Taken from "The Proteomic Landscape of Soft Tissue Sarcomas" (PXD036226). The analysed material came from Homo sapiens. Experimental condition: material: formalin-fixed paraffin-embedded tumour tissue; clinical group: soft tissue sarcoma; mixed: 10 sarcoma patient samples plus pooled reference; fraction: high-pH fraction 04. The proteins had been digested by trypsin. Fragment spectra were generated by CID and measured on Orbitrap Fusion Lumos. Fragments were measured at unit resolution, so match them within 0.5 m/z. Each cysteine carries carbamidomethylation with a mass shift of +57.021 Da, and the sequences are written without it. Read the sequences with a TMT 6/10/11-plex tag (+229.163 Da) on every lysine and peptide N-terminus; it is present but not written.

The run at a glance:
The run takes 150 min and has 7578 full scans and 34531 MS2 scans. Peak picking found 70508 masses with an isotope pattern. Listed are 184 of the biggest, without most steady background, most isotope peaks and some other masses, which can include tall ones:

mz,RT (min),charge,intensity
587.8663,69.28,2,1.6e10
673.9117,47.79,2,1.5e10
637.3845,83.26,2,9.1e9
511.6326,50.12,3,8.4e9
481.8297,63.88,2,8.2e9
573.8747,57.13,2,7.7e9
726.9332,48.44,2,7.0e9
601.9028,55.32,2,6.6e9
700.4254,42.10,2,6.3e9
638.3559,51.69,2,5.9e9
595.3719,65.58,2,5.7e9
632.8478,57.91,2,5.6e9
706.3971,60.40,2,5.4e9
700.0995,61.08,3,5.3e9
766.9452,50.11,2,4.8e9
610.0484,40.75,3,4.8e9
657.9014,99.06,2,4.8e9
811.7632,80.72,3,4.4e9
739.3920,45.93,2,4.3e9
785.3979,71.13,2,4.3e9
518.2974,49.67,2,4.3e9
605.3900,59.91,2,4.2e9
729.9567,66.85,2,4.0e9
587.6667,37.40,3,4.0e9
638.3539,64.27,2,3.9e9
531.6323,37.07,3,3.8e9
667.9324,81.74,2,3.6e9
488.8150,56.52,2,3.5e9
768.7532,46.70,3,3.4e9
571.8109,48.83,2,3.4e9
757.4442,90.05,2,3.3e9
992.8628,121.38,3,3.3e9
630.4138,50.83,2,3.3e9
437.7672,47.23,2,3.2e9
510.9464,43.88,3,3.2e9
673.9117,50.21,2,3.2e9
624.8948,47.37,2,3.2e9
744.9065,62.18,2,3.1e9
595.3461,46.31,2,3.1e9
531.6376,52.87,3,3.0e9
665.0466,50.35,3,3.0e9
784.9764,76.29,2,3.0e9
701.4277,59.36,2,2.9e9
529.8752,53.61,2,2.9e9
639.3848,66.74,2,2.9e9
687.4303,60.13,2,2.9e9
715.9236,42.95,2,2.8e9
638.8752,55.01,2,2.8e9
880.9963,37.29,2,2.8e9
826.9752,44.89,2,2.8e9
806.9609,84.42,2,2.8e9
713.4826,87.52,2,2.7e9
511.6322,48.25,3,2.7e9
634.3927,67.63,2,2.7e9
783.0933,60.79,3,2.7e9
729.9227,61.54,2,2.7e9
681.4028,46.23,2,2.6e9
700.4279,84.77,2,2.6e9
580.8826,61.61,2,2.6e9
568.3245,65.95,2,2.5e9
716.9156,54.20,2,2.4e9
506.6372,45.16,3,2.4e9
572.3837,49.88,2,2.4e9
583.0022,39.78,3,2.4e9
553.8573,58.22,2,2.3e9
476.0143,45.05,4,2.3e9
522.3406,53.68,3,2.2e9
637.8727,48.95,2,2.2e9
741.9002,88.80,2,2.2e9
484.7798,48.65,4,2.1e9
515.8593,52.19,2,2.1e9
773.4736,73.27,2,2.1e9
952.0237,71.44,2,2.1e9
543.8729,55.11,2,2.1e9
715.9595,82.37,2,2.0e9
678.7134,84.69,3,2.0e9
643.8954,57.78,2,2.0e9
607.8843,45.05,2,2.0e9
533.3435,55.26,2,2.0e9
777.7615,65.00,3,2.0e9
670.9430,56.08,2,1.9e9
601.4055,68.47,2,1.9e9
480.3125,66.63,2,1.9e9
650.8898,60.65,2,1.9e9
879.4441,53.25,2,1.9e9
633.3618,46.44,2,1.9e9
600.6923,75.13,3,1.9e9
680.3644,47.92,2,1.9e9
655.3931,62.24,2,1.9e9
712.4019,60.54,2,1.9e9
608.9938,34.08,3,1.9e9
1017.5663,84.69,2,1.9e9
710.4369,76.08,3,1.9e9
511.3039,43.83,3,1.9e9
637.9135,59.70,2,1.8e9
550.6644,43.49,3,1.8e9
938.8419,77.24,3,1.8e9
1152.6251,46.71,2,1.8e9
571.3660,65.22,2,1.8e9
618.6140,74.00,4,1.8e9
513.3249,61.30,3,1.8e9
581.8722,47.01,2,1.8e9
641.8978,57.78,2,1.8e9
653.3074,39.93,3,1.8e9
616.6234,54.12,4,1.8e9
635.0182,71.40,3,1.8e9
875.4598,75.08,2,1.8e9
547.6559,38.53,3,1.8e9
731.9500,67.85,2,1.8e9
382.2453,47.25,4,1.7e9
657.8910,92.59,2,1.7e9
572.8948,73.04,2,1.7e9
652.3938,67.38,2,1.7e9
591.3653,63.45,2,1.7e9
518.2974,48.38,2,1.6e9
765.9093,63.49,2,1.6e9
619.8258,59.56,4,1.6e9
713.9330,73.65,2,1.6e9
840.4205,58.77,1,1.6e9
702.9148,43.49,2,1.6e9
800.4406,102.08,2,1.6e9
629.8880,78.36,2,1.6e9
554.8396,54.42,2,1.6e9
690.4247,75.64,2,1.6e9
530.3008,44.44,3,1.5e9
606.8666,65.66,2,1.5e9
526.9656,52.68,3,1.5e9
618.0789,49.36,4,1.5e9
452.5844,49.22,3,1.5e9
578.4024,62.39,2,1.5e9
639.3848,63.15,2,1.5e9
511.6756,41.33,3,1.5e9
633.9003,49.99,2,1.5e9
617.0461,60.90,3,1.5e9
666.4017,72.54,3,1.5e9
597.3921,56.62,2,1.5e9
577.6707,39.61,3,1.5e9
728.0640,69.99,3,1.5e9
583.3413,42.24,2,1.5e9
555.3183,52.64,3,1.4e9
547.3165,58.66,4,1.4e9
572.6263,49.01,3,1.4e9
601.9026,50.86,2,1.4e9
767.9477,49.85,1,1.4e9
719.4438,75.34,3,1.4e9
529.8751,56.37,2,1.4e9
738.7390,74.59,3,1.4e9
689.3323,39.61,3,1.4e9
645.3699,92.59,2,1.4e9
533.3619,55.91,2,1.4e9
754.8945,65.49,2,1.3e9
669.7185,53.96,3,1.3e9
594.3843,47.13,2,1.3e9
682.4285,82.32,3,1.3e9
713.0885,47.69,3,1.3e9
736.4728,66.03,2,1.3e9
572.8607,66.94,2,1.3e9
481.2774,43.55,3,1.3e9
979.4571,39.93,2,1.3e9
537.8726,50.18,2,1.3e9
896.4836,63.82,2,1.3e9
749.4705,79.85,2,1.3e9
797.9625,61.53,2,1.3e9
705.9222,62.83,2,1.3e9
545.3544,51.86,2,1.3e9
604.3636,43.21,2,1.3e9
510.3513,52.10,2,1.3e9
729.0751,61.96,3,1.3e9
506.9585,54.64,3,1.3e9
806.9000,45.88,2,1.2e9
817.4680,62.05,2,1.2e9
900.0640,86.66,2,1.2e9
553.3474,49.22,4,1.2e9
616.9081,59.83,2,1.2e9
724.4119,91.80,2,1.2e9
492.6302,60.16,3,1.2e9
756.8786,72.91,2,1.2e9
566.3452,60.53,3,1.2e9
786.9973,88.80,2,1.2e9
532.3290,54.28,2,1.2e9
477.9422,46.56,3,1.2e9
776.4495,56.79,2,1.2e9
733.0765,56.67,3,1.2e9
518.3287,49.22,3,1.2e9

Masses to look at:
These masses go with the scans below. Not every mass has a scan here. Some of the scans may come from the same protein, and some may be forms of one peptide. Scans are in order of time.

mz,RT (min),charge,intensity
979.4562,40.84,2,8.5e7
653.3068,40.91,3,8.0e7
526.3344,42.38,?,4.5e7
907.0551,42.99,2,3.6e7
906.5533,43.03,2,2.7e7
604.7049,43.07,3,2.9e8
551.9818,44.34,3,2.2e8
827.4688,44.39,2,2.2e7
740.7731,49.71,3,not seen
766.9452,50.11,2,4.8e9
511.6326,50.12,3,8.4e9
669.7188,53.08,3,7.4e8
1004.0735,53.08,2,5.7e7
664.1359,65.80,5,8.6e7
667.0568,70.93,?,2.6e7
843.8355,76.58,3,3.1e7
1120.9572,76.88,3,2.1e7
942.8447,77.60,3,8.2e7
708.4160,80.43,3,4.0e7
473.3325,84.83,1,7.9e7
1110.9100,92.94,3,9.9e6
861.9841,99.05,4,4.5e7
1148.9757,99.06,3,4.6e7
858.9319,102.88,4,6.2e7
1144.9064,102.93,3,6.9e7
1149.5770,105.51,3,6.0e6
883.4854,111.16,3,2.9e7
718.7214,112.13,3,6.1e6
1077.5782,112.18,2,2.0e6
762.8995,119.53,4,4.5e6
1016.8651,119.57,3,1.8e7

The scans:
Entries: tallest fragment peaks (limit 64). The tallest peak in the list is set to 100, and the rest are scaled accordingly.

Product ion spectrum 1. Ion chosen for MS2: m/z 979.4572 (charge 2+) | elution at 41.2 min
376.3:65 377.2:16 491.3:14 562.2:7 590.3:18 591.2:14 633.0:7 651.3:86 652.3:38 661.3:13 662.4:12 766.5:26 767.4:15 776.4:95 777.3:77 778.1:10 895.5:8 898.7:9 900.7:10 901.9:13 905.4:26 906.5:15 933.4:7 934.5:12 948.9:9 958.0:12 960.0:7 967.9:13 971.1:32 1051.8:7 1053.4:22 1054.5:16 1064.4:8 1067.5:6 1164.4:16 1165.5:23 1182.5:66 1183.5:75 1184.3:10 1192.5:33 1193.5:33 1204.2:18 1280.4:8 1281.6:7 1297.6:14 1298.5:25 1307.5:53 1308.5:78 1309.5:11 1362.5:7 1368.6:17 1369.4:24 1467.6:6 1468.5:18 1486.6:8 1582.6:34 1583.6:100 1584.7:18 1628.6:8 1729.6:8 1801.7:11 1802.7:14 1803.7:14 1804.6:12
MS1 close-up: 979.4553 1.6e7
Putative peptide: TCVADESAEN(deam)CDK
Reliability: 99%
Ion assignments:
376.3 65 y1
377.2 16 y1+i
491.3 14 y2 or b2
562.2 7 a3
590.3 18 b3
591.2 14 ?
633.0 7 ?
651.3 86 y3
652.3 38 y3+i
661.3 13 b4
662.4 12 ?
766.5 26 y4
767.4 15 y4+i
776.4 95 b5
777.3 77 ?
778.1 10 ?
895.5 8 y5
898.7 9 ?
900.7 10 ?
901.9 13 ?
905.4 26 b6
906.5 15 b6+i
933.4 7 ?
934.5 12 ?
948.9 9 ?
958.0 12 ?
960.0 7 ?
967.9 13 ?
971.1 32 ?
1051.8 7 ?
1053.4 22 y7
1054.5 16 y7+i
1064.4 8 ?
1067.5 6 ?
1164.4 16 y8-18 or a9
1165.5 23 y8-17
1182.5 66 y8
1183.5 75 ?
1184.3 10 ?
1192.5 33 b9
1193.5 33 ?
1204.2 18 ?
1280.4 8 y9-17
1281.6 7 ?
1297.6 14 y9
1298.5 25 ?
1307.5 53 b10
1308.5 78 ?
1309.5 11 ?
1362.5 7 ?
1368.6 17 y10
1369.4 24 ?
1467.6 6 ?
1468.5 18 ?
1486.6 8 ?
1582.6 34 b12
1583.6 100 ?
1584.7 18 ?
1628.6 8 ?
1729.6 8 ?
1801.7 11 ?
1802.7 14 ?
1803.7 14 ?
1804.6 12 ?

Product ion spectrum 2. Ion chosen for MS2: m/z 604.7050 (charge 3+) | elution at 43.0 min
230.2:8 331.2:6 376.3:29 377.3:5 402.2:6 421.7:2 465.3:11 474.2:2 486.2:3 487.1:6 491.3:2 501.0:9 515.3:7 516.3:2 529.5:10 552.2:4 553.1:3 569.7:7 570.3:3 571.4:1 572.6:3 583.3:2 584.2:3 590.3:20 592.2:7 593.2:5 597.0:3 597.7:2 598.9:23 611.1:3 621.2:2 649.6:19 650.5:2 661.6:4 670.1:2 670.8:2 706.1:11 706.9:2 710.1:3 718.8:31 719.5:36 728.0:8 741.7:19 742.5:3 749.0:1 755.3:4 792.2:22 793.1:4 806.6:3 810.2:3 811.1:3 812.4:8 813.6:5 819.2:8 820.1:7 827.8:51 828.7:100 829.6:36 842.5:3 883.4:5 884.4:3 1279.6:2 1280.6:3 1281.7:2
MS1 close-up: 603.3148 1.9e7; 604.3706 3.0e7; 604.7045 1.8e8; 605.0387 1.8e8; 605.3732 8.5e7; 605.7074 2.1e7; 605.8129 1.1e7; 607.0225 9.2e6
Putative peptide: TAIGKAGYTDK
Reliability: 99%
Ion assignments:
230.2 8 ?
331.2 6 b1
376.3 29 y1
377.3 5 y1+i
402.2 6 b2
421.7 2 ?
465.3 11 b5^2
474.2 2 ?
486.2 3 ?
487.1 6 ?
491.3 2 y2
501.0 9 b6^2
515.3 7 b3
516.3 2 b3+i
529.5 10 b7^2
552.2 4 ?
553.1 3 ?
569.7 7 ?
570.3 3 ?
571.4 1 ?
572.6 3 ?
583.3 2 ?
584.2 3 ?
590.3 20 ?
592.2 7 y3
593.2 5 ?
597.0 3 ?
597.7 2 ?
598.9 23 precursor-18^3
611.1 3 b8^2
621.2 2 ?
649.6 19 y8^2
650.5 2 ?
661.6 4 ?
670.1 2 ?
670.8 2 ?
706.1 11 y9^2
706.9 2 ?
710.1 3 ?
718.8 31 b10^2
719.5 36 ?
728.0 8 ?
741.7 19 y10^2
742.5 3 ?
749.0 1 ?
755.3 4 y4
792.2 22 ?
793.1 4 ?
806.6 3 ?
810.2 3 ?
811.1 3 ?
812.4 8 y5
813.6 5 ?
819.2 8 ?
820.1 7 ?
827.8 51 ?
828.7 100 ?
829.6 36 ?
842.5 3 ?
883.4 5 y6
884.4 3 y6+i
1279.6 2 ?
1280.6 3 ?
1281.7 2 ?

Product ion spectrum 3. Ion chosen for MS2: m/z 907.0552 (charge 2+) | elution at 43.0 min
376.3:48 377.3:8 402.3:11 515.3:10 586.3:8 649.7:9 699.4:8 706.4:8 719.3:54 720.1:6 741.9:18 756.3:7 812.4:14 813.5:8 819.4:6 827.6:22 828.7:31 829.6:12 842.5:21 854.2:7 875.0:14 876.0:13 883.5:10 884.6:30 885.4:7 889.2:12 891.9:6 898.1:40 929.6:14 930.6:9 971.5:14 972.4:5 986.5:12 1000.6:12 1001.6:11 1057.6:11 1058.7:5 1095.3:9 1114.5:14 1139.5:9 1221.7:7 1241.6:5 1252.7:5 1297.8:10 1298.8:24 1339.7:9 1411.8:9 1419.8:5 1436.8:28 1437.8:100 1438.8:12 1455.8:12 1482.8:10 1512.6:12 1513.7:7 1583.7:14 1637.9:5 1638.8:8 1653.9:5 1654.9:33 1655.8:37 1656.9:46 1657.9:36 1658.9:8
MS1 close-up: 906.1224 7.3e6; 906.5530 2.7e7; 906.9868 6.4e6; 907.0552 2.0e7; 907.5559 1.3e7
Putative peptide: TAIGKAGYTDK with an M+1 precursor
Reliability: 99%
Ion assignments:
376.3 48 y1
377.3 8 y1+i
402.3 11 b2
515.3 10 b3
586.3 8 ?
649.7 9 y8^2
699.4 8 ?
706.4 8 y9^2
719.3 54 b10^2
720.1 6 ?
741.9 18 ?
756.3 7 ?
812.4 14 y5
813.5 8 y5+i
819.4 6 ?
827.6 22 ?
828.7 31 ?
829.6 12 ?
842.5 21 ?
854.2 7 ?
875.0 14 ?
876.0 13 ?
883.5 10 y6
884.6 30 ?
885.4 7 ?
889.2 12 ?
891.9 6 ?
898.1 40 ?
929.6 14 b5
930.6 9 b5+i
971.5 14 ?
972.4 5 ?
986.5 12 ?
1000.6 12 b6
1001.6 11 ?
1057.6 11 b7
1058.7 5 b7+i
1095.3 9 ?
1114.5 14 ?
1139.5 9 ?
1221.7 7 ?
1241.6 5 ?
1252.7 5 ?
1297.8 10 y8
1298.8 24 ?
1339.7 9 ?
1411.8 9 ?
1419.8 5 b10-17
1436.8 28 b10
1437.8 100 ?
1438.8 12 ?
1455.8 12 ?
1482.8 10 ?
1512.6 12 ?
1513.7 7 ?
1583.7 14 ?
1637.9 5 ?
1638.8 8 ?
1653.9 5 ?
1654.9 33 ?
1655.8 37 ?
1656.9 46 ?
1657.9 36 ?
1658.9 8 ?

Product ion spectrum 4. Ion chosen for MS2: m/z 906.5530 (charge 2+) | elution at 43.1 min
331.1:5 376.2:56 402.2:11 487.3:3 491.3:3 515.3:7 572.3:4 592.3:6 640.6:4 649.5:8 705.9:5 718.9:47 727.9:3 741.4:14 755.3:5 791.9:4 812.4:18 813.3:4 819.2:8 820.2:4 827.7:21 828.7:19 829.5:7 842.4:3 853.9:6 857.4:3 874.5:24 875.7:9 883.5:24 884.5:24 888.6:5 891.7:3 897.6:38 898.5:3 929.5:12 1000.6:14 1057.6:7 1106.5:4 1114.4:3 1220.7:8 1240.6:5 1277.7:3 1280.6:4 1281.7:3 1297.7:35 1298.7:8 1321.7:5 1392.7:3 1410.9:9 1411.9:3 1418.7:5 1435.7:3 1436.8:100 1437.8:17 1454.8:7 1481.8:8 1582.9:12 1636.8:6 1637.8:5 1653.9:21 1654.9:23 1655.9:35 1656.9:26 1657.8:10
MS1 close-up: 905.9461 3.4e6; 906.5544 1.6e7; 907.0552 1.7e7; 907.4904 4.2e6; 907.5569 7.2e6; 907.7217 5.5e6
The same neutral mass as scan 2, in a different charge state and at about the same time. The peaks in common include scan 2's y2, y3, y4, y5, y6, y8^2, y9^2 and y10^2.
Putative peptide: TAIGKAGYTDK
Reliability: 99%
Ion assignments:
331.1 5 b1
376.2 56 y1
402.2 11 b2
487.3 3 a3
491.3 3 y2
515.3 7 b3
572.3 4 b4
592.3 6 y3
640.6 4 ?
649.5 8 y8^2
705.9 5 y9^2
718.9 47 b10^2
727.9 3 ?
741.4 14 y10^2
755.3 5 y4
791.9 4 ?
812.4 18 y5
813.3 4 y5+i
819.2 8 ?
820.2 4 ?
827.7 21 ?
828.7 19 ?
829.5 7 ?
842.4 3 ?
853.9 6 ?
857.4 3 ?
874.5 24 ?
875.7 9 ?
883.5 24 y6
884.5 24 ?
888.6 5 ?
891.7 3 ?
897.6 38 precursor-18^2
898.5 3 ?
929.5 12 b5
1000.6 14 b6
1057.6 7 b7
1106.5 4 ?
1114.4 3 ?
1220.7 8 b8
1240.6 5 y7
1277.7 3 ?
1280.6 4 y8-17
1281.7 3 y8-17+i
1297.7 35 y8
1298.7 8 y8+i
1321.7 5 b9
1392.7 3 ?
1410.9 9 y9
1411.9 3 y9+i
1418.7 5 b10-18
1435.7 3 ?
1436.8 100 b10
1437.8 17 b10+i
1454.8 7 ?
1481.8 8 y10
1582.9 12 ?
1636.8 6 ?
1637.8 5 ?
1653.9 21 ?
1654.9 23 ?
1655.9 35 ?
1656.9 26 ?
1657.8 10 ?

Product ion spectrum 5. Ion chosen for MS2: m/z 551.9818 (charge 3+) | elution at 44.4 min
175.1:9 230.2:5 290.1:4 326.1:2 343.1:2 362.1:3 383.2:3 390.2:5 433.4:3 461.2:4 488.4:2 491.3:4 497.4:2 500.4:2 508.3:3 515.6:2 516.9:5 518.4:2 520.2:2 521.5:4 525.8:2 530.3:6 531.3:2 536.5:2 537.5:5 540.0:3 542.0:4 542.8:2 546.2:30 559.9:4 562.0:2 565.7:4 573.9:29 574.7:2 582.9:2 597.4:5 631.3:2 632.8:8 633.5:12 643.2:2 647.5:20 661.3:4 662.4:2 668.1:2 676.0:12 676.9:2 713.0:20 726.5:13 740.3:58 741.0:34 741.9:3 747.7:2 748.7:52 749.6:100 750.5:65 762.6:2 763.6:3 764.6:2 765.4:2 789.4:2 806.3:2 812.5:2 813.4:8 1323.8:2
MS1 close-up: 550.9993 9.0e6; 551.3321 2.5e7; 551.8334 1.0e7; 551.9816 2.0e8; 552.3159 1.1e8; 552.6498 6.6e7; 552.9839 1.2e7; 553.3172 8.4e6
Putative peptide: CASLQKFGER
Reliability: 50%
Other candidates: CASIQKFGER (50%)
Ion assignments, assuming the first:
175.1 9 y1
230.2 5 ?
290.1 4 ?
326.1 2 ?
343.1 2 ?
362.1 3 a1
383.2 3 ?
390.2 5 b1
433.4 3 ?
461.2 4 b2
488.4 2 ?
491.3 4 y4-17
497.4 2 ?
500.4 2 ?
508.3 3 y4
515.6 2 ?
516.9 5 ?
518.4 2 ?
520.2 2 a3
521.5 4 ?
525.8 2 ?
530.3 6 b3-18
531.3 2 b3-18+i
536.5 2 ?
537.5 5 ?
540.0 3 ?
542.0 4 ?
542.8 2 ?
546.2 30 precursor-18^3
559.9 4 ?
562.0 2 ?
565.7 4 ?
573.9 29 b6^2
574.7 2 ?
582.9 2 ?
597.4 5 y8^2
631.3 2 ?
632.8 8 y9^2
633.5 12 ?
643.2 2 ?
647.5 20 b7^2
661.3 4 b4
662.4 2 b4+i
668.1 2 ?
676.0 12 b8^2
676.9 2 ?
713.0 20 ?
726.5 13 ?
740.3 58 b9^2
741.0 34 ?
741.9 3 ?
747.7 2 ?
748.7 52 ?
749.6 100 ?
750.5 65 ?
762.6 2 ?
763.6 3 ?
764.6 2 ?
765.4 2 ?
789.4 2 b5
806.3 2 ?
812.5 2 ?
813.4 8 ?
1323.8 2 ?

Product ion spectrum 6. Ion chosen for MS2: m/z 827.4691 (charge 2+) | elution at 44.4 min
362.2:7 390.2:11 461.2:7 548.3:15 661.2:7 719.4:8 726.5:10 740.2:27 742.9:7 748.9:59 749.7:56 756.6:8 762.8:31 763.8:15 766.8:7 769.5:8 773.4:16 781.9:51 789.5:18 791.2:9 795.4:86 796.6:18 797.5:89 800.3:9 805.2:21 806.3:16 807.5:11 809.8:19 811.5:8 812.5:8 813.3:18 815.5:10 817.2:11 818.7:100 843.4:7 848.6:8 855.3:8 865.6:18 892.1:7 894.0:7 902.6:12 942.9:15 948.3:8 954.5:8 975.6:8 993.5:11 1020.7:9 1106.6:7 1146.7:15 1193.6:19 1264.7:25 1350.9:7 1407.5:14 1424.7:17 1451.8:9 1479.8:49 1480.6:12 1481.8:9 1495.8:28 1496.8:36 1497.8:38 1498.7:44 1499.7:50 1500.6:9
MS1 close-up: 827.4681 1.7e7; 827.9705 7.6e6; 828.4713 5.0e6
Putative peptide: CASLQKFGER
Reliability: 50%
Other candidates: CASIQKFGER (50%)
Ion assignments, assuming the first:
362.2 7 a1
390.2 11 b1
461.2 7 b2
548.3 15 b3
661.2 7 b4
719.4 8 ?
726.5 10 ?
740.2 27 ?
742.9 7 ?
748.9 59 ?
749.7 56 ?
756.6 8 ?
762.8 31 ?
763.8 15 ?
766.8 7 ?
769.5 8 ?
773.4 16 ?
781.9 51 ?
789.5 18 b5
791.2 9 ?
795.4 86 ?
796.6 18 ?
797.5 89 ?
800.3 9 ?
805.2 21 ?
806.3 16 ?
807.5 11 ?
809.8 19 ?
811.5 8 ?
812.5 8 ?
813.3 18 ?
815.5 10 ?
817.2 11 ?
818.7 100 precursor-18^2
843.4 7 ?
848.6 8 ?
855.3 8 ?
865.6 18 y5
892.1 7 ?
894.0 7 ?
902.6 12 ?
942.9 15 ?
948.3 8 ?
954.5 8 ?
975.6 8 y6-18
993.5 11 y6
1020.7 9 ?
1106.6 7 y7
1146.7 15 b6
1193.6 19 y8
1264.7 25 y9
1350.9 7 b8
1407.5 14 ?
1424.7 17 ?
1451.8 9 a9
1479.8 49 b9
1480.6 12 b9+i
1481.8 9 ?
1495.8 28 ?
1496.8 36 ?
1497.8 38 ?
1498.7 44 ?
1499.7 50 ?
1500.6 9 ?

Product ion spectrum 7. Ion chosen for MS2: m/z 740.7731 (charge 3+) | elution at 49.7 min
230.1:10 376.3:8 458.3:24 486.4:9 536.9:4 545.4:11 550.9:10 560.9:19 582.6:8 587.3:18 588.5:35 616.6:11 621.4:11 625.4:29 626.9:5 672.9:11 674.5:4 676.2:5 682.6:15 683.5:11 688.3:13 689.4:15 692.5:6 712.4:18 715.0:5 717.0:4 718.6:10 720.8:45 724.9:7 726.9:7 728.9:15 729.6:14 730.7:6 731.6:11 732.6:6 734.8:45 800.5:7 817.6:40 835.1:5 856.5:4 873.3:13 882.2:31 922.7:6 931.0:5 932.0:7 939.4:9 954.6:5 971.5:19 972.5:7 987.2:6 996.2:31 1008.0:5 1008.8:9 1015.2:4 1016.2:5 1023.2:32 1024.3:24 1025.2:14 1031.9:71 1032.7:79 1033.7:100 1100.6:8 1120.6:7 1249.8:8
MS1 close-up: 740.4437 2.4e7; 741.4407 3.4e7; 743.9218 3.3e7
Putative peptide: unknown

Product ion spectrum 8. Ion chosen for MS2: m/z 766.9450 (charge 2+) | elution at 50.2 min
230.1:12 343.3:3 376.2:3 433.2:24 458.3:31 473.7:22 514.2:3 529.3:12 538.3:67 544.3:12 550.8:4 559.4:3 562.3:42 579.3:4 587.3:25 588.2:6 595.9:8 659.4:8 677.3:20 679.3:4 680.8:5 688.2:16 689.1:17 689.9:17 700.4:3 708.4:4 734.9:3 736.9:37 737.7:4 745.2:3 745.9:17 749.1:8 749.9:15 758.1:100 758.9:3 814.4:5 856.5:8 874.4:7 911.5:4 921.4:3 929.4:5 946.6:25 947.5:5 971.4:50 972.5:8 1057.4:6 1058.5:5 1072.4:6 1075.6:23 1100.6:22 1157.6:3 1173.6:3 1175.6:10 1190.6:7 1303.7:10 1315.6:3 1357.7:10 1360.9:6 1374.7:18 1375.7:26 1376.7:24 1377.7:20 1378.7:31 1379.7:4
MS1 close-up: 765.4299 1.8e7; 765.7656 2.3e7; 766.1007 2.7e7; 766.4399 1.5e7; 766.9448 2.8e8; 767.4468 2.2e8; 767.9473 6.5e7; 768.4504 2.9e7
Putative peptide: LDELRDEGK
Reliability: 99%
Ion assignments:
230.1 12 ?
343.3 3 b1
376.2 3 y1
433.2 24 y2
458.3 31 b2
473.7 22 y6^2
514.2 3 ?
529.3 12 y7-18^2
538.3 67 y7^2
544.3 12 y3-18
550.8 4 b7^2
559.4 3 a3
562.3 42 y3
579.3 4 ?
587.3 25 b3
588.2 6 b3+i
595.9 8 y8^2
659.4 8 y4-18
677.3 20 y4
679.3 4 ?
680.8 5 ?
688.2 16 ?
689.1 17 ?
689.9 17 ?
700.4 3 b4
708.4 4 ?
734.9 3 ?
736.9 37 ?
737.7 4 ?
745.2 3 ?
745.9 17 ?
749.1 8 ?
749.9 15 ?
758.1 100 precursor-18^2
758.9 3 ?
814.4 5 ?
856.5 8 b5
874.4 7 ?
911.5 4 ?
921.4 3 ?
929.4 5 y6-17
946.6 25 y6
947.5 5 y6+i
971.4 50 b6
972.5 8 b6+i
1057.4 6 y7-18
1058.5 5 ?
1072.4 6 a7
1075.6 23 y7
1100.6 22 b7
1157.6 3 b8
1173.6 3 y8-17
1175.6 10 ?
1190.6 7 y8
1303.7 10 ?
1315.6 3 ?
1357.7 10 ?
1360.9 6 ?
1374.7 18 ?
1375.7 26 ?
1376.7 24 ?
1377.7 20 ?
1378.7 31 ?
1379.7 4 ?

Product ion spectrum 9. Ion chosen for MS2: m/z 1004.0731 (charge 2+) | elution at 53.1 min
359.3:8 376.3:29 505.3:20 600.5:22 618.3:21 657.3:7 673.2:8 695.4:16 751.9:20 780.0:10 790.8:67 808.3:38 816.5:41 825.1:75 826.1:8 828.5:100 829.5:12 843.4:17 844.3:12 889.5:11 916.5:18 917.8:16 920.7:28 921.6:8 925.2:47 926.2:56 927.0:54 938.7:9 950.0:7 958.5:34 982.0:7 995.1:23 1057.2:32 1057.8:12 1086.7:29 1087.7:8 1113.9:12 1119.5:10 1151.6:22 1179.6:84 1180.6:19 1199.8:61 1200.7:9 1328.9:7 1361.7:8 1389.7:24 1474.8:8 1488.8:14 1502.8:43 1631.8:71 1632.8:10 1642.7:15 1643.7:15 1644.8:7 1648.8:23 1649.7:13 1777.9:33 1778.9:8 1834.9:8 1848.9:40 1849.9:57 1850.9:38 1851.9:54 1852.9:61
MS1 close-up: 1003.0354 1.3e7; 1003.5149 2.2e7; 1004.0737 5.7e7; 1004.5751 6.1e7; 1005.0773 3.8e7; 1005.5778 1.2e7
Putative peptide: ECCE(me)KPLLEK
Reliability: 90%
Ion assignments:
359.3 8 ?
376.3 29 y1
505.3 20 y2
600.5 22 y3-18
618.3 21 y3
657.3 7 ?
673.2 8 ?
695.4 16 b7^2
751.9 20 b8^2
780.0 10 ?
790.8 67 ?
808.3 38 ?
816.5 41 b9^2
825.1 75 y9^2
826.1 8 ?
828.5 100 y5
829.5 12 y5+i
843.4 17 ?
844.3 12 ?
889.5 11 ?
916.5 18 ?
917.8 16 ?
920.7 28 ?
921.6 8 ?
925.2 47 ?
926.2 56 ?
927.0 54 ?
938.7 9 ?
950.0 7 ?
958.5 34 ?
982.0 7 ?
995.1 23 precursor-18^2
1057.2 32 ?
1057.8 12 ?
1086.7 29 ?
1087.7 8 ?
1113.9 12 ?
1119.5 10 ?
1151.6 22 a5
1179.6 84 b5
1180.6 19 b5+i
1199.8 61 ?
1200.7 9 ?
1328.9 7 y7
1361.7 8 a7
1389.7 24 b7
1474.8 8 a8
1488.8 14 y8
1502.8 43 b8
1631.8 71 b9
1632.8 10 b9+i
1642.7 15 ?
1643.7 15 ?
1644.8 7 ?
1648.8 23 y9
1649.7 13 y9+i
1777.9 33 ?
1778.9 8 ?
1834.9 8 ?
1848.9 40 ?
1849.9 57 ?
1850.9 38 ?
1851.9 54 ?
1852.9 61 ?

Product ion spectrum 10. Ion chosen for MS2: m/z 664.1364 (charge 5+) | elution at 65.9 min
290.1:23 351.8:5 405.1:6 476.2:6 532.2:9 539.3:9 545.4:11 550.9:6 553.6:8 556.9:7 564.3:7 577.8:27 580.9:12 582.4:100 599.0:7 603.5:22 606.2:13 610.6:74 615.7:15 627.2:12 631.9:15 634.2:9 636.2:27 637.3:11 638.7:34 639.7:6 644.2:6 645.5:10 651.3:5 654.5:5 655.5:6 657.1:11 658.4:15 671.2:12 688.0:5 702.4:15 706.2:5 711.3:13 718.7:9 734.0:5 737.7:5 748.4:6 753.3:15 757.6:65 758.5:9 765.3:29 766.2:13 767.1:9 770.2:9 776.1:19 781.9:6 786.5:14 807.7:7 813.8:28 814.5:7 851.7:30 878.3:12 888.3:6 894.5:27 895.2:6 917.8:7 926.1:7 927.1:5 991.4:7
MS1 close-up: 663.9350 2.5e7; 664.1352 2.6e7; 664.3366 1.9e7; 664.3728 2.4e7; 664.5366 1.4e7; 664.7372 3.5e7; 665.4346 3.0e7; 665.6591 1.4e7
Putative peptide: LVTDLTKVHTECCHGDLLECADDR with an M+1 precursor
Reliability: 99%
Ion assignments:
290.1 23 y2
351.8 5 ?
405.1 6 y3
476.2 6 y4
532.2 9 ?
539.3 9 ?
545.4 11 ?
550.9 6 ?
553.6 8 ?
556.9 7 ?
564.3 7 ?
577.8 27 ?
580.9 12 ?
582.4 100 y10^2
599.0 7 ?
603.5 22 ?
606.2 13 ?
610.6 74 ?
615.7 15 ?
627.2 12 ?
631.9 15 ?
634.2 9 ?
636.2 27 y5
637.3 11 y5+i
638.7 34 ?
639.7 6 ?
644.2 6 ?
645.5 10 ?
651.3 5 ?
654.5 5 ?
655.5 6 ?
657.1 11 ?
658.4 15 b4
671.2 12 ?
688.0 5 ?
702.4 15 ?
706.2 5 ?
711.3 13 ?
718.7 9 ?
734.0 5 ?
737.7 5 ?
748.4 6 ?
753.3 15 ?
757.6 65 ?
758.5 9 ?
765.3 29 y6
766.2 13 y6+i
767.1 9 ?
770.2 9 ?
776.1 19 ?
781.9 6 ?
786.5 14 ?
807.7 7 ?
813.8 28 b17^3
814.5 7 ?
851.7 30 ?
878.3 12 y7
888.3 6 ?
894.5 27 ?
895.2 6 ?
917.8 7 ?
926.1 7 ?
927.1 5 ?
991.4 7 y8

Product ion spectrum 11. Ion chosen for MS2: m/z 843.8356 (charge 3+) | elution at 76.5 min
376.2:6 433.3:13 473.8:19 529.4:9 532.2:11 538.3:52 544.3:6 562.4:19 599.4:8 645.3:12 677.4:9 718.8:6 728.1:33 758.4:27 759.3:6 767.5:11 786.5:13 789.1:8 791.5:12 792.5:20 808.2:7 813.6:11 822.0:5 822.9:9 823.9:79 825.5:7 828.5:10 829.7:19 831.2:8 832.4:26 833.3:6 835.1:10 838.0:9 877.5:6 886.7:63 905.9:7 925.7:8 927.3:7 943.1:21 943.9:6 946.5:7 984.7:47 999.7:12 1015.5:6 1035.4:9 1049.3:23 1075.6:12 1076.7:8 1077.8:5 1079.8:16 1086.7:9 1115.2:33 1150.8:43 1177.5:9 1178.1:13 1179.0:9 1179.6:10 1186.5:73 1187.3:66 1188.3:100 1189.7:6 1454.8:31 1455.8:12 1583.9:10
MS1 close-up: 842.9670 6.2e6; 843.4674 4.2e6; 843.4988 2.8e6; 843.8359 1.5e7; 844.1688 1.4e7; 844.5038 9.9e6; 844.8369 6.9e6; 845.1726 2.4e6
Putative peptide: unidentified

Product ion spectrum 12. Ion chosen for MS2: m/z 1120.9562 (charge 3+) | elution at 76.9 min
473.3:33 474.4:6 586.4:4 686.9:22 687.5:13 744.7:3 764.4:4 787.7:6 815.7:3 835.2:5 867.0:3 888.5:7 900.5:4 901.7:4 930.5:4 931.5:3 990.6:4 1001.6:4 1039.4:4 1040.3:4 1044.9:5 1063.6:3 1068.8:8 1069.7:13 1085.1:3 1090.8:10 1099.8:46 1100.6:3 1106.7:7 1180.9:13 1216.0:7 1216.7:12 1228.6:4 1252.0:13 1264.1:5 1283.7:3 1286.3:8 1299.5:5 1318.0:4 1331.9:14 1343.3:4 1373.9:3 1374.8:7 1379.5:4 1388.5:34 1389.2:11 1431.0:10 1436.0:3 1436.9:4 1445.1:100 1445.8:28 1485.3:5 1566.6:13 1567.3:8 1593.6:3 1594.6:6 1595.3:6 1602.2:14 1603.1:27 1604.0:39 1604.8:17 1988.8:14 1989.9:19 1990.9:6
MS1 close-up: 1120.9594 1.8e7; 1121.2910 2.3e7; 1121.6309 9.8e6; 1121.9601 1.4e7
Putative peptide: not identified

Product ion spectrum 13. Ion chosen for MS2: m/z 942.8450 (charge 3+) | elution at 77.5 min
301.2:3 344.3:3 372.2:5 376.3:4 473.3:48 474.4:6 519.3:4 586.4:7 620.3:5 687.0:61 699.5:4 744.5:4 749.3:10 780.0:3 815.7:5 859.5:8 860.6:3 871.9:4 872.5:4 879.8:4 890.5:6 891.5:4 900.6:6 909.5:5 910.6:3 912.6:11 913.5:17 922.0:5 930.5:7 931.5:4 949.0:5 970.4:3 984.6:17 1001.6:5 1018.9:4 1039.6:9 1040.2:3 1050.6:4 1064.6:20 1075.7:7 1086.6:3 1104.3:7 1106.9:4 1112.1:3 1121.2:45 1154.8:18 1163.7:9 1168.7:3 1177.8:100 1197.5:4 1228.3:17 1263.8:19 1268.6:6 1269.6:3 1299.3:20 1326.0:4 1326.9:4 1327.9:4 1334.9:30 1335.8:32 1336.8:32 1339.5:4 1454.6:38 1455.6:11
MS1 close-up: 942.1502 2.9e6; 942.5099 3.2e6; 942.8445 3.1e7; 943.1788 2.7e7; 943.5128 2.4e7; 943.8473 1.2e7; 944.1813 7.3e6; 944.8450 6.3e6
Putative peptide: not identified

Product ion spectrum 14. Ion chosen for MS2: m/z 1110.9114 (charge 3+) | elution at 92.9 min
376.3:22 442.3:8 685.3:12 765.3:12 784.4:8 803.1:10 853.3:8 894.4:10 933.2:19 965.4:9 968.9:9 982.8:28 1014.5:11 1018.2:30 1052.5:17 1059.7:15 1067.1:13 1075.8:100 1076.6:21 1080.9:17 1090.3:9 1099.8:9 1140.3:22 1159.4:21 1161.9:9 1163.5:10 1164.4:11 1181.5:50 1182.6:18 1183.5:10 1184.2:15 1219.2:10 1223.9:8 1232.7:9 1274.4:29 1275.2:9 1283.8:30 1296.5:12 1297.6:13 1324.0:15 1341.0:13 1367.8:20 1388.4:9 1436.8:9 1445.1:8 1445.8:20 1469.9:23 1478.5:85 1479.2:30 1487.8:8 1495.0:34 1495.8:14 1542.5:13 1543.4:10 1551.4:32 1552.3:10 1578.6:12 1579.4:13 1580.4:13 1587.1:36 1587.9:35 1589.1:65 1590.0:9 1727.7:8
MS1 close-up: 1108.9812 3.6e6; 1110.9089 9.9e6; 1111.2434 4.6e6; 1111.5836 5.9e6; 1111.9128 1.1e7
Putative peptide: not identified

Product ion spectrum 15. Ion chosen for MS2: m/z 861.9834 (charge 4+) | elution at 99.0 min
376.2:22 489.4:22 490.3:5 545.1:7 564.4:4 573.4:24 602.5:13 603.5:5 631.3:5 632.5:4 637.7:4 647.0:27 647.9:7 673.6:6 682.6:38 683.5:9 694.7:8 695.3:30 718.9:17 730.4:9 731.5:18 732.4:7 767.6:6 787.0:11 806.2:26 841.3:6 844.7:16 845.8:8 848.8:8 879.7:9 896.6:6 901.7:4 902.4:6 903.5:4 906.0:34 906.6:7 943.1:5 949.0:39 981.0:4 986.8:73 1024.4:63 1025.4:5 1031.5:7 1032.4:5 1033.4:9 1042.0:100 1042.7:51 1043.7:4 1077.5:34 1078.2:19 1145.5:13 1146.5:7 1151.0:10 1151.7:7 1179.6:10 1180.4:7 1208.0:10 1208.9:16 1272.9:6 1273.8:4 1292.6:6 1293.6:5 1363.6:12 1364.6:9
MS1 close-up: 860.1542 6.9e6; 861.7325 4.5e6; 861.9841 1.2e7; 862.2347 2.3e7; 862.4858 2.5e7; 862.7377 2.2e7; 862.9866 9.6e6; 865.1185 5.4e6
Putative peptide: DATNVGDEGGFAPNILE(me)NKEGLELLK
Reliability: 55%
Other candidates: DATNVGDEGGFAPNILENKE(me)GLELLK (30%)
Ion assignments, assuming the first:
376.2 22 y1
489.4 22 y2
490.3 5 y2+i
545.1 7 ?
564.4 4 ?
573.4 24 b10^2
602.5 13 y3
603.5 5 y3+i
631.3 5 b4
632.5 4 ?
637.7 4 ?
647.0 27 b11^2
647.9 7 ?
673.6 6 ?
682.6 38 b12^2
683.5 9 ?
694.7 8 ?
695.3 30 ?
718.9 17 ?
730.4 9 b5
731.5 18 y4
732.4 7 y4+i
767.6 6 ?
787.0 11 ?
806.2 26 ?
841.3 6 ?
844.7 16 y5 or b15^2
845.8 8 ?
848.8 8 y19^3
879.7 9 y11^2
896.6 6 ?
901.7 4 y6
902.4 6 b7
903.5 4 b7+i
906.0 34 y21^3
906.6 7 ?
943.1 5 ?
949.0 39 ?
981.0 4 ?
986.8 73 ?
1024.4 63 ?
1025.4 5 ?
1031.5 7 b8
1032.4 5 b8+i
1033.4 9 ?
1042.0 100 y14^2
1042.7 51 ?
1043.7 4 ?
1077.5 34 y15^2
1078.2 19 ?
1145.5 13 b10
1146.5 7 b10+i
1151.0 10 y16^2
1151.7 7 ?
1179.6 10 y17^2
1180.4 7 ?
1208.0 10 y18^2 or b19^2
1208.9 16 ?
1272.9 6 ?
1273.8 4 ?
1292.6 6 b11
1293.6 5 b11+i
1363.6 12 b12
1364.6 9 b12+i

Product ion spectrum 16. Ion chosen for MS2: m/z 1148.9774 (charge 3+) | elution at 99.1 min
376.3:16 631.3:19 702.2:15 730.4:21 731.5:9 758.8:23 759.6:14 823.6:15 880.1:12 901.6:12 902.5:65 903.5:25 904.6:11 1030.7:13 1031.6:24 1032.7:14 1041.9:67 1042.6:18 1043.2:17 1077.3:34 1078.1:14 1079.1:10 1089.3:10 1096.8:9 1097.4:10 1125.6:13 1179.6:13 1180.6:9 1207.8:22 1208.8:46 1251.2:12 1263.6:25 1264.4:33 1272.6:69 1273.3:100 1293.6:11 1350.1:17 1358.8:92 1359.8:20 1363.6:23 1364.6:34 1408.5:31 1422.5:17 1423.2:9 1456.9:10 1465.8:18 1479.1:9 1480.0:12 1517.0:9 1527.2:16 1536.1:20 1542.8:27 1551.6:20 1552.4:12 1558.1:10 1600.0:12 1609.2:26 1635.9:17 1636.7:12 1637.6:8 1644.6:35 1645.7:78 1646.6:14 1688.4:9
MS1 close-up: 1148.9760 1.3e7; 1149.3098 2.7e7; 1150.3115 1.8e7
Putative peptide: DATNVGDEGGFAPNILE(me)NKEGLELLK
Reliability: 65%
Other candidates: DATNVGDEGGFAPNILENKE(me)GLELLK (15%)
Ion assignments, assuming the first:
376.3 16 y1
631.3 19 b4
702.2 15 ?
730.4 21 b5
731.5 9 ?
758.8 23 ?
759.6 14 ?
823.6 15 ?
880.1 12 ?
901.6 12 y6
902.5 65 b7
903.5 25 b7+i
904.6 11 ?
1030.7 13 y7
1031.6 24 b8
1032.7 14 b8+i
1041.9 67 y14^2
1042.6 18 ?
1043.2 17 ?
1077.3 34 y15^2
1078.1 14 ?
1079.1 10 ?
1089.3 10 ?
1096.8 9 ?
1097.4 10 ?
1125.6 13 ?
1179.6 13 y17^2
1180.6 9 ?
1207.8 22 y18^2
1208.8 46 ?
1251.2 12 ?
1263.6 25 ?
1264.4 33 ?
1272.6 69 b20^2 or y19^2
1273.3 100 ?
1293.6 11 ?
1350.1 17 ?
1358.8 92 ?
1359.8 20 ?
1363.6 23 b12
1364.6 34 ?
1408.5 31 ?
1422.5 17 b23^2
1423.2 9 ?
1456.9 10 ?
1465.8 18 ?
1479.1 9 b24^2
1480.0 12 ?
1517.0 9 ?
1527.2 16 ?
1536.1 20 ?
1542.8 27 ?
1551.6 20 ?
1552.4 12 ?
1558.1 10 ?
1600.0 12 ?
1609.2 26 ?
1635.9 17 ?
1636.7 12 ?
1637.6 8 ?
1644.6 35 ?
1645.7 78 ?
1646.6 14 ?
1688.4 9 ?

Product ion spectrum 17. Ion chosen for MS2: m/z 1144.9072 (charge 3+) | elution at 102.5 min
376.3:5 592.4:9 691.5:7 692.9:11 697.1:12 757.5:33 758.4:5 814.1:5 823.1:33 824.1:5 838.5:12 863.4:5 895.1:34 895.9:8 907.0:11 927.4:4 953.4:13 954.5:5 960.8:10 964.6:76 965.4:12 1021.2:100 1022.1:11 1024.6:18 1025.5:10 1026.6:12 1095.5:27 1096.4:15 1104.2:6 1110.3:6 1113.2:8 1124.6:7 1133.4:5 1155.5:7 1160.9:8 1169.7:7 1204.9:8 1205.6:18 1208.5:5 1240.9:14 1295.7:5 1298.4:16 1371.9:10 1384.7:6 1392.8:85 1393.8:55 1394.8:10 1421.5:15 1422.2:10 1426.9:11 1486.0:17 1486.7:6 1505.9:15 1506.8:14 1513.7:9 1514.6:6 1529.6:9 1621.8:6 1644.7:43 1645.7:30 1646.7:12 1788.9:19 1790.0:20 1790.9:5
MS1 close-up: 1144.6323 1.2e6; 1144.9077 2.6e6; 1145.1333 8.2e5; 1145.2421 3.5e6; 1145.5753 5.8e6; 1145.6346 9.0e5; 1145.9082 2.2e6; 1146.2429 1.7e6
Putative peptide: SHCIAEVENDEMPADLPSLAADFVESK
Reliability: 99%
Ion assignments:
376.3 5 y1
592.4 9 y3
691.5 7 y4
692.9 11 b10^2
697.1 12 y11^2
757.5 33 b11^2
758.4 5 ?
814.1 5 ?
823.1 33 b12^2
824.1 5 ?
838.5 12 y5
863.4 5 ?
895.1 34 y15^2
895.9 8 ?
907.0 11 b14^2
927.4 4 b6
953.4 13 y6
954.5 5 y6+i
960.8 10 y16^2
964.6 76 b15^2
965.4 12 ?
1021.2 100 b16^2
1022.1 11 ?
1024.6 18 y7
1025.5 10 y7+i
1026.6 12 b7
1095.5 27 y8
1096.4 15 y8+i
1104.2 6 ?
1110.3 6 ?
1113.2 8 b18^2
1124.6 7 ?
1133.4 5 ?
1155.5 7 b8
1160.9 8 ?
1169.7 7 b19^2
1204.9 8 b20^2
1205.6 18 ?
1208.5 5 ?
1240.9 14 b21^2
1295.7 5 y10
1298.4 16 b22^2
1371.9 10 b23^2
1384.7 6 b10
1392.8 85 y11
1393.8 55 y11+i
1394.8 10 ?
1421.5 15 b24^2
1422.2 10 ?
1426.9 11 ?
1486.0 17 b25^2
1486.7 6 ?
1505.9 15 y12
1506.8 14 y12+i
1513.7 9 b11
1514.6 6 b11+i
1529.6 9 b26^2
1621.8 6 ?
1644.7 43 b12
1645.7 30 b12+i
1646.7 12 ?
1788.9 19 y15
1790.0 20 y15+i
1790.9 5 ?

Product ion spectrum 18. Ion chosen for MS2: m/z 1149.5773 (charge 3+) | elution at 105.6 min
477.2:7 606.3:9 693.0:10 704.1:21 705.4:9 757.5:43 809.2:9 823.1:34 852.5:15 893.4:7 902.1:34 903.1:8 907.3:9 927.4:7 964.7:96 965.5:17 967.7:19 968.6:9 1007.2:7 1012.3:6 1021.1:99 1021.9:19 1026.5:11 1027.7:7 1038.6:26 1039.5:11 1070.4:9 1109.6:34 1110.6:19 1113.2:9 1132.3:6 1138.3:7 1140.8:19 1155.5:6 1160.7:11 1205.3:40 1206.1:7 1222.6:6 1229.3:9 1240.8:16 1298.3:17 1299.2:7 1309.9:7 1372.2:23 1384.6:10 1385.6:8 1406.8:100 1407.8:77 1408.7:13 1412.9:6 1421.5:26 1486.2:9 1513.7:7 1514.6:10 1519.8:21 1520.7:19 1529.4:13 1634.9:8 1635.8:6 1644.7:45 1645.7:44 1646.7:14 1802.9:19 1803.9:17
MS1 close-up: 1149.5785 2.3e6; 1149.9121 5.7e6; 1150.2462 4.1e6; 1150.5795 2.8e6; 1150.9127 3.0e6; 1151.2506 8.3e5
Against scan 17, the neutral mass is about 14.01 Da heavier. Recurring here: scan 17's b14^2, b15^2, b16^2, b18^2, b20^2, b21^2, b22^2 and b24^2. Shifted by that mass: that scan's y3 to 606.3, y4 to 705.4, y5 to 852.5, y7 to 1038.6, y8 to 1109.6.
Putative peptide: SHCIAEVENDEMPADLPSLAADFVE(me)SK
Reliability: 80%
Ion assignments:
477.2 7 ?
606.3 9 y3
693.0 10 b10^2
704.1 21 y11^2
705.4 9 y4
757.5 43 b11^2
809.2 9 ?
823.1 34 b12^2
852.5 15 y5
893.4 7 ?
902.1 34 y15^2
903.1 8 ?
907.3 9 b14^2
927.4 7 b6
964.7 96 b15^2
965.5 17 ?
967.7 19 y16^2 or y6
968.6 9 ?
1007.2 7 ?
1012.3 6 ?
1021.1 99 b16^2
1021.9 19 ?
1026.5 11 b7
1027.7 7 b7+i
1038.6 26 y7
1039.5 11 y7+i
1070.4 9 ?
1109.6 34 y8
1110.6 19 y8+i
1113.2 9 b18^2
1132.3 6 ?
1138.3 7 ?
1140.8 19 ?
1155.5 6 b8
1160.7 11 b19-18^2
1205.3 40 b20^2
1206.1 7 ?
1222.6 6 y9
1229.3 9 ?
1240.8 16 b21^2
1298.3 17 b22^2
1299.2 7 ?
1309.9 7 y10
1372.2 23 ?
1384.6 10 b10
1385.6 8 b10+i
1406.8 100 y11
1407.8 77 y11+i
1408.7 13 ?
1412.9 6 ?
1421.5 26 b24^2
1486.2 9 ?
1513.7 7 b11
1514.6 10 ?
1519.8 21 y12
1520.7 19 y12+i
1529.4 13 ?
1634.9 8 y13
1635.8 6 y13+i
1644.7 45 b12
1645.7 44 b12+i
1646.7 14 ?
1802.9 19 y15
1803.9 17 y15+i

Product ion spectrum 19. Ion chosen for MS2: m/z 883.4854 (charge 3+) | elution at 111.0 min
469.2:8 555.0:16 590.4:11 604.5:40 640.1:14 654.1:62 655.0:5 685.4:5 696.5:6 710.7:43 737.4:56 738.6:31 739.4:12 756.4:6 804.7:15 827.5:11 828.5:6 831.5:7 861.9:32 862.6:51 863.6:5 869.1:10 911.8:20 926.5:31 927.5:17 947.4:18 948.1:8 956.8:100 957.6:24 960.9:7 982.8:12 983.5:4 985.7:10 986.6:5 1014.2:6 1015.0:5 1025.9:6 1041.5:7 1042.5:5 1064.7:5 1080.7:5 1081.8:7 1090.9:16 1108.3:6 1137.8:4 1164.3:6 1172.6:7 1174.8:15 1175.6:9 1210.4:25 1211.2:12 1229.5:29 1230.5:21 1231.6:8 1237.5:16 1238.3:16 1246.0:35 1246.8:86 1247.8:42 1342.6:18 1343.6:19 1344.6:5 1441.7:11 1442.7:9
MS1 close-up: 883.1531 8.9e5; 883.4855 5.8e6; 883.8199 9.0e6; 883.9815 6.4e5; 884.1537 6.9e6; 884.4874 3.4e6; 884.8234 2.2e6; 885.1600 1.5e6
Putative peptide: no reliable match

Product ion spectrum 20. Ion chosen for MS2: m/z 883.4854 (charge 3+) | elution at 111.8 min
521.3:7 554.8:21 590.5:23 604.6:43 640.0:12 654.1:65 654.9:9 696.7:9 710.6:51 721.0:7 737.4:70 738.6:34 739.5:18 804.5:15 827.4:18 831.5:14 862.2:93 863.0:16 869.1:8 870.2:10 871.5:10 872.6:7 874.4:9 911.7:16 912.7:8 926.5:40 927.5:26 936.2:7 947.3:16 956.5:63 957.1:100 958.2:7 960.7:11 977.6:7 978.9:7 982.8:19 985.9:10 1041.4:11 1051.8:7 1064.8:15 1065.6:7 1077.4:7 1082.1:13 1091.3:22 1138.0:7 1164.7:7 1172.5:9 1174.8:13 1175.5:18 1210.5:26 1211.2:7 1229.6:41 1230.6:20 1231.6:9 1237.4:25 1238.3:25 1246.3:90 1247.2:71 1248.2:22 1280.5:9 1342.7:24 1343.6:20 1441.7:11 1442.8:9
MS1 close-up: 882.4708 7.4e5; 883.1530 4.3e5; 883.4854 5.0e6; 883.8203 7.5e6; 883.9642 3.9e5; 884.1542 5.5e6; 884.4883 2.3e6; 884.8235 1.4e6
Putative peptide: no reliable match

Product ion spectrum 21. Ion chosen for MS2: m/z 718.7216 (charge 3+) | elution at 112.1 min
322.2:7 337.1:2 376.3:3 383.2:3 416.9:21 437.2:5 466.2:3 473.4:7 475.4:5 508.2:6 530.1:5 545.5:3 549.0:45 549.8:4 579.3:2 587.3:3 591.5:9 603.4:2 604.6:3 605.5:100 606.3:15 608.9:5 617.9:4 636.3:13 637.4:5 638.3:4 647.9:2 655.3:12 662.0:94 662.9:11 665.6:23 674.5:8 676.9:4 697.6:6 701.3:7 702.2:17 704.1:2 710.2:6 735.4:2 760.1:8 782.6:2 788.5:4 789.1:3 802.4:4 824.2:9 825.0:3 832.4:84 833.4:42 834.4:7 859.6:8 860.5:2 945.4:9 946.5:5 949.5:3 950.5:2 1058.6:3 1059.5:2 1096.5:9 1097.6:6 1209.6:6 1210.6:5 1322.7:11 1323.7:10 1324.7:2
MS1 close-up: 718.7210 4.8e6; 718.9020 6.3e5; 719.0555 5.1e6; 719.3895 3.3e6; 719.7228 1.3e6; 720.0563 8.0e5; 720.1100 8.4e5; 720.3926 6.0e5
Putative peptide: LAMQEFM(ox)ILPVGAAN(deam)FR
Reliability: 98%
Ion assignments:
322.2 7 y2
337.1 2 ?
376.3 3 ?
383.2 3 ?
416.9 21 y8^2
437.2 5 y3
466.2 3 ?
473.4 7 y9^2
475.4 5 ?
508.2 6 y4
530.1 5 ?
545.5 3 b3
549.0 45 b7^2
549.8 4 ?
579.3 2 y5
587.3 3 ?
591.5 9 ?
603.4 2 y11^2
604.6 3 ?
605.5 100 b8^2
606.3 15 ?
608.9 5 ?
617.9 4 ?
636.3 13 y6
637.4 5 y6+i
638.3 4 ?
647.9 2 ?
655.3 12 b4-18
662.0 94 b9^2
662.9 11 ?
665.6 23 ?
674.5 8 ?
676.9 4 y12^2
697.6 6 ?
701.3 7 ?
702.2 17 ?
704.1 2 ?
710.2 6 ?
735.4 2 y7
760.1 8 b11^2
782.6 2 ?
788.5 4 b12^2
789.1 3 ?
802.4 4 b5
824.2 9 b13^2
825.0 3 ?
832.4 84 y8
833.4 42 y8+i
834.4 7 ?
859.6 8 b14^2
860.5 2 ?
945.4 9 y9
946.5 5 y9+i
949.5 3 b6
950.5 2 ?
1058.6 3 y10
1059.5 2 y10+i
1096.5 9 b7
1097.6 6 b7+i
1209.6 6 b8
1210.6 5 b8+i
1322.7 11 b9
1323.7 10 b9+i
1324.7 2 ?

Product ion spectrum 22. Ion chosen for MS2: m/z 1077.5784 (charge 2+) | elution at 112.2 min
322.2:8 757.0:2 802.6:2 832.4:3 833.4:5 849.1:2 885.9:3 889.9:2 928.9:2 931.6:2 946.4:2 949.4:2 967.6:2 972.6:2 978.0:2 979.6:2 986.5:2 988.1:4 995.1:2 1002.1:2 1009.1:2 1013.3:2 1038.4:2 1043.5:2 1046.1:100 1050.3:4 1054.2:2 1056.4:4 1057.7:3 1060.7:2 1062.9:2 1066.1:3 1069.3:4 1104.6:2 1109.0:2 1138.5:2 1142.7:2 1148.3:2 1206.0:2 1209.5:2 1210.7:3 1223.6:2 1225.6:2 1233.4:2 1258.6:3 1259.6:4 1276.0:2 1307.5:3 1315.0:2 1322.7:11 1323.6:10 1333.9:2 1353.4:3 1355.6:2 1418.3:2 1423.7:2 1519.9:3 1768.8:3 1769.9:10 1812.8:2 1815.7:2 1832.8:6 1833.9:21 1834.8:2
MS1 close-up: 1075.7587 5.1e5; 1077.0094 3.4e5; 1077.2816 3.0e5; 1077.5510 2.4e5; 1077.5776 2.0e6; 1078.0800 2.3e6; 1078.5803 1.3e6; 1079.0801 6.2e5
Putative peptide: LAMQEFM(ox)ILPVGAAN(deam)FR
Reliability: 45%
Ion assignments:
322.2 8 y2
757.0 2 ?
802.6 2 ?
832.4 3 y8
833.4 5 ?
849.1 2 ?
885.9 3 ?
889.9 2 ?
928.9 2 ?
931.6 2 b6-18
946.4 2 ?
949.4 2 ?
967.6 2 ?
972.6 2 ?
978.0 2 ?
979.6 2 ?
986.5 2 ?
988.1 4 ?
995.1 2 ?
1002.1 2 ?
1009.1 2 ?
1013.3 2 ?
1038.4 2 ?
1043.5 2 ?
1046.1 100 ?
1050.3 4 ?
1054.2 2 ?
1056.4 4 ?
1057.7 3 ?
1060.7 2 ?
1062.9 2 ?
1066.1 3 ?
1069.3 4 ?
1104.6 2 ?
1109.0 2 ?
1138.5 2 ?
1142.7 2 ?
1148.3 2 ?
1206.0 2 ?
1209.5 2 b8
1210.7 3 ?
1223.6 2 ?
1225.6 2 ?
1233.4 2 ?
1258.6 3 ?
1259.6 4 ?
1276.0 2 ?
1307.5 3 ?
1315.0 2 ?
1322.7 11 b9
1323.6 10 b9+i
1333.9 2 ?
1353.4 3 ?
1355.6 2 ?
1418.3 2 ?
1423.7 2 ?
1519.9 3 ?
1768.8 3 ?
1769.9 10 ?
1812.8 2 ?
1815.7 2 ?
1832.8 6 b15
1833.9 21 ?
1834.8 2 ?

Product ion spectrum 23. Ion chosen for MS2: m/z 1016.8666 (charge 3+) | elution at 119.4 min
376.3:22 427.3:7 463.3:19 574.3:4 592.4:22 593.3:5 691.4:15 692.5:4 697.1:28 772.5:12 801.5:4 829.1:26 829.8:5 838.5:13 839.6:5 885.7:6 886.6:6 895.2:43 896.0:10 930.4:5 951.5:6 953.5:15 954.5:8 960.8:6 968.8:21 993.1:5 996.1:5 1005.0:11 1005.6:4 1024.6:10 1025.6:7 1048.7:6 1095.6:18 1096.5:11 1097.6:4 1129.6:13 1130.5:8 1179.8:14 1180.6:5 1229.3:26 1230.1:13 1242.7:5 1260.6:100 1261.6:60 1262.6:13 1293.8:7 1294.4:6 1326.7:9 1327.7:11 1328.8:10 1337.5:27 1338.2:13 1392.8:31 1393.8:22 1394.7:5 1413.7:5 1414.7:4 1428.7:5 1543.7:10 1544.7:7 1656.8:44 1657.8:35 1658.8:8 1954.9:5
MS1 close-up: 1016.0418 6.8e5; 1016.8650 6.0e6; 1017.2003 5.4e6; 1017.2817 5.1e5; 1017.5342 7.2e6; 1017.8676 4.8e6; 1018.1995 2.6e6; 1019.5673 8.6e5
Relative to scan 17, this peptide measures about 384.12 Da lighter. Shared peaks include scan 17's y5, y6, y7, y8, y11, y11^2, y15^2 and y16^2. Shifted by that mass, divided by the ion's charge: that scan's b11 to 1129.6 (b8 here), b12 to 1260.6 (b9 here), b15^2 to 772.5 (b12^2 here), b16^2 to 829.1 (b13^2 here), b21^2 to 1048.7 (b18^2 here).
Putative peptide: IAEVENDEMPADLPSLAADFVESK
Reliability: 99%
Ion assignments:
376.3 22 y1
427.3 7 ?
463.3 19 y2
574.3 4 y3-18
592.4 22 y3
593.3 5 y3+i
691.4 15 y4
692.5 4 y4+i
697.1 28 y11^2
772.5 12 b12^2
801.5 4 ?
829.1 26 b13^2
829.8 5 ?
838.5 13 y5
839.6 5 y5+i
885.7 6 ?
886.6 6 ?
895.2 43 y15^2
896.0 10 ?
930.4 5 ?
951.5 6 y16-18^2
953.5 15 y6
954.5 8 y6+i
960.8 6 y16^2
968.8 21 b16-18^2
993.1 5 ?
996.1 5 ?
1005.0 11 ?
1005.6 4 ?
1024.6 10 y7
1025.6 7 y7+i
1048.7 6 b18^2
1095.6 18 y8
1096.5 11 y8+i
1097.6 4 ?
1129.6 13 b8
1130.5 8 b8+i
1179.8 14 b20^2
1180.6 5 ?
1229.3 26 b21^2
1230.1 13 ?
1242.7 5 b9-18
1260.6 100 b9
1261.6 60 b9+i
1262.6 13 ?
1293.8 7 b22^2
1294.4 6 ?
1326.7 9 ?
1327.7 11 ?
1328.8 10 ?
1337.5 27 b23^2
1338.2 13 ?
1392.8 31 y11
1393.8 22 y11+i
1394.7 5 ?
1413.7 5 ?
1414.7 4 ?
1428.7 5 b11
1543.7 10 b12
1544.7 7 b12+i
1656.8 44 b13
1657.8 35 b13+i
1658.8 8 ?
1954.9 5 ?

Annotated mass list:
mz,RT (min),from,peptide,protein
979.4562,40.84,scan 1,TCVADESAEN(deam)CDK,ALB
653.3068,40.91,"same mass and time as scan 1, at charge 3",TCVADESAEN(deam)CDK,ALB
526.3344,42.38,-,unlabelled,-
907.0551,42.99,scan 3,TAIGKAGYTDK with an M+1 precursor,ENO1
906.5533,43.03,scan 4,TAIGKAGYTDK,ENO1
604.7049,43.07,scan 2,TAIGKAGYTDK,ENO1
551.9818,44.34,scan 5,CASLQKFGER (I or L uncertain),ALB
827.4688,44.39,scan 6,CASLQKFGER (I or L uncertain),ALB
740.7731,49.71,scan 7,unlabelled,-
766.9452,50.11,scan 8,LDELRDEGK,ALB
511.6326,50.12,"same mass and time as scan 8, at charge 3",LDELRDEGK,ALB
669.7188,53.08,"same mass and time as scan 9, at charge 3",ECCE(me)KPLLEK,ALB
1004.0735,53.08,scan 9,ECCE(me)KPLLEK,ALB
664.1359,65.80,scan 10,LVTDLTKVHTECCHGDLLECADDR with an M+1 precursor,ALB
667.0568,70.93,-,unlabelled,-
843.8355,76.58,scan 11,unlabelled,-
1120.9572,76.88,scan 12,unlabelled,-
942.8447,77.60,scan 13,unlabelled,-
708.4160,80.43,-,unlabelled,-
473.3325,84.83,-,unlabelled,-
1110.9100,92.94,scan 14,unlabelled,-
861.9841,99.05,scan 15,DATNVGDEGGFAPNILE(me)NKEGLELLK (site uncertain),ENO1
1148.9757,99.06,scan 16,DATNVGDEGGFAPNILE(me)NKEGLELLK (uncertain),"ENO1, if the peptide is right"
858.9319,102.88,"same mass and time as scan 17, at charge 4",SHCIAEVENDEMPADLPSLAADFVESK,ALB
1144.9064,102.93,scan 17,SHCIAEVENDEMPADLPSLAADFVESK,ALB
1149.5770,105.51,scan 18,SHCIAEVENDEMPADLPSLAADFVE(me)SK (uncertain),"ALB, if the peptide is right"
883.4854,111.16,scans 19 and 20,unlabelled,-
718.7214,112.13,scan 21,LAMQEFM(ox)ILPVGAAN(deam)FR,ENO1
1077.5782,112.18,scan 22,LAMQEFM(ox)ILPVGAAN(deam)FR (only a guess),"ENO1, if the peptide is right"
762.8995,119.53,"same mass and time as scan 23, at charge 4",IAEVENDEMPADLPSLAADFVESK,ALB
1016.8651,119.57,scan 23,IAEVENDEMPADLPSLAADFVESK,ALB

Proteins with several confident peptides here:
- Scans 1, 5, 6, 8, 9, 10, 17 and 23: 7 peptides of Albumin (ALB, P02768). These scans cover residues 76-88, 206-214, 224-233, 258-281 and 301-337 of its 609 residues. Scan 18 may belong here too.
- Scans 2, 3, 4, 15 and 21: 3 peptides of Alpha-enolase (ENO1, P06733). These scans cover residues 163-179 and 203-239 of its 434 residues. Scans 16 and 22 may belong here too.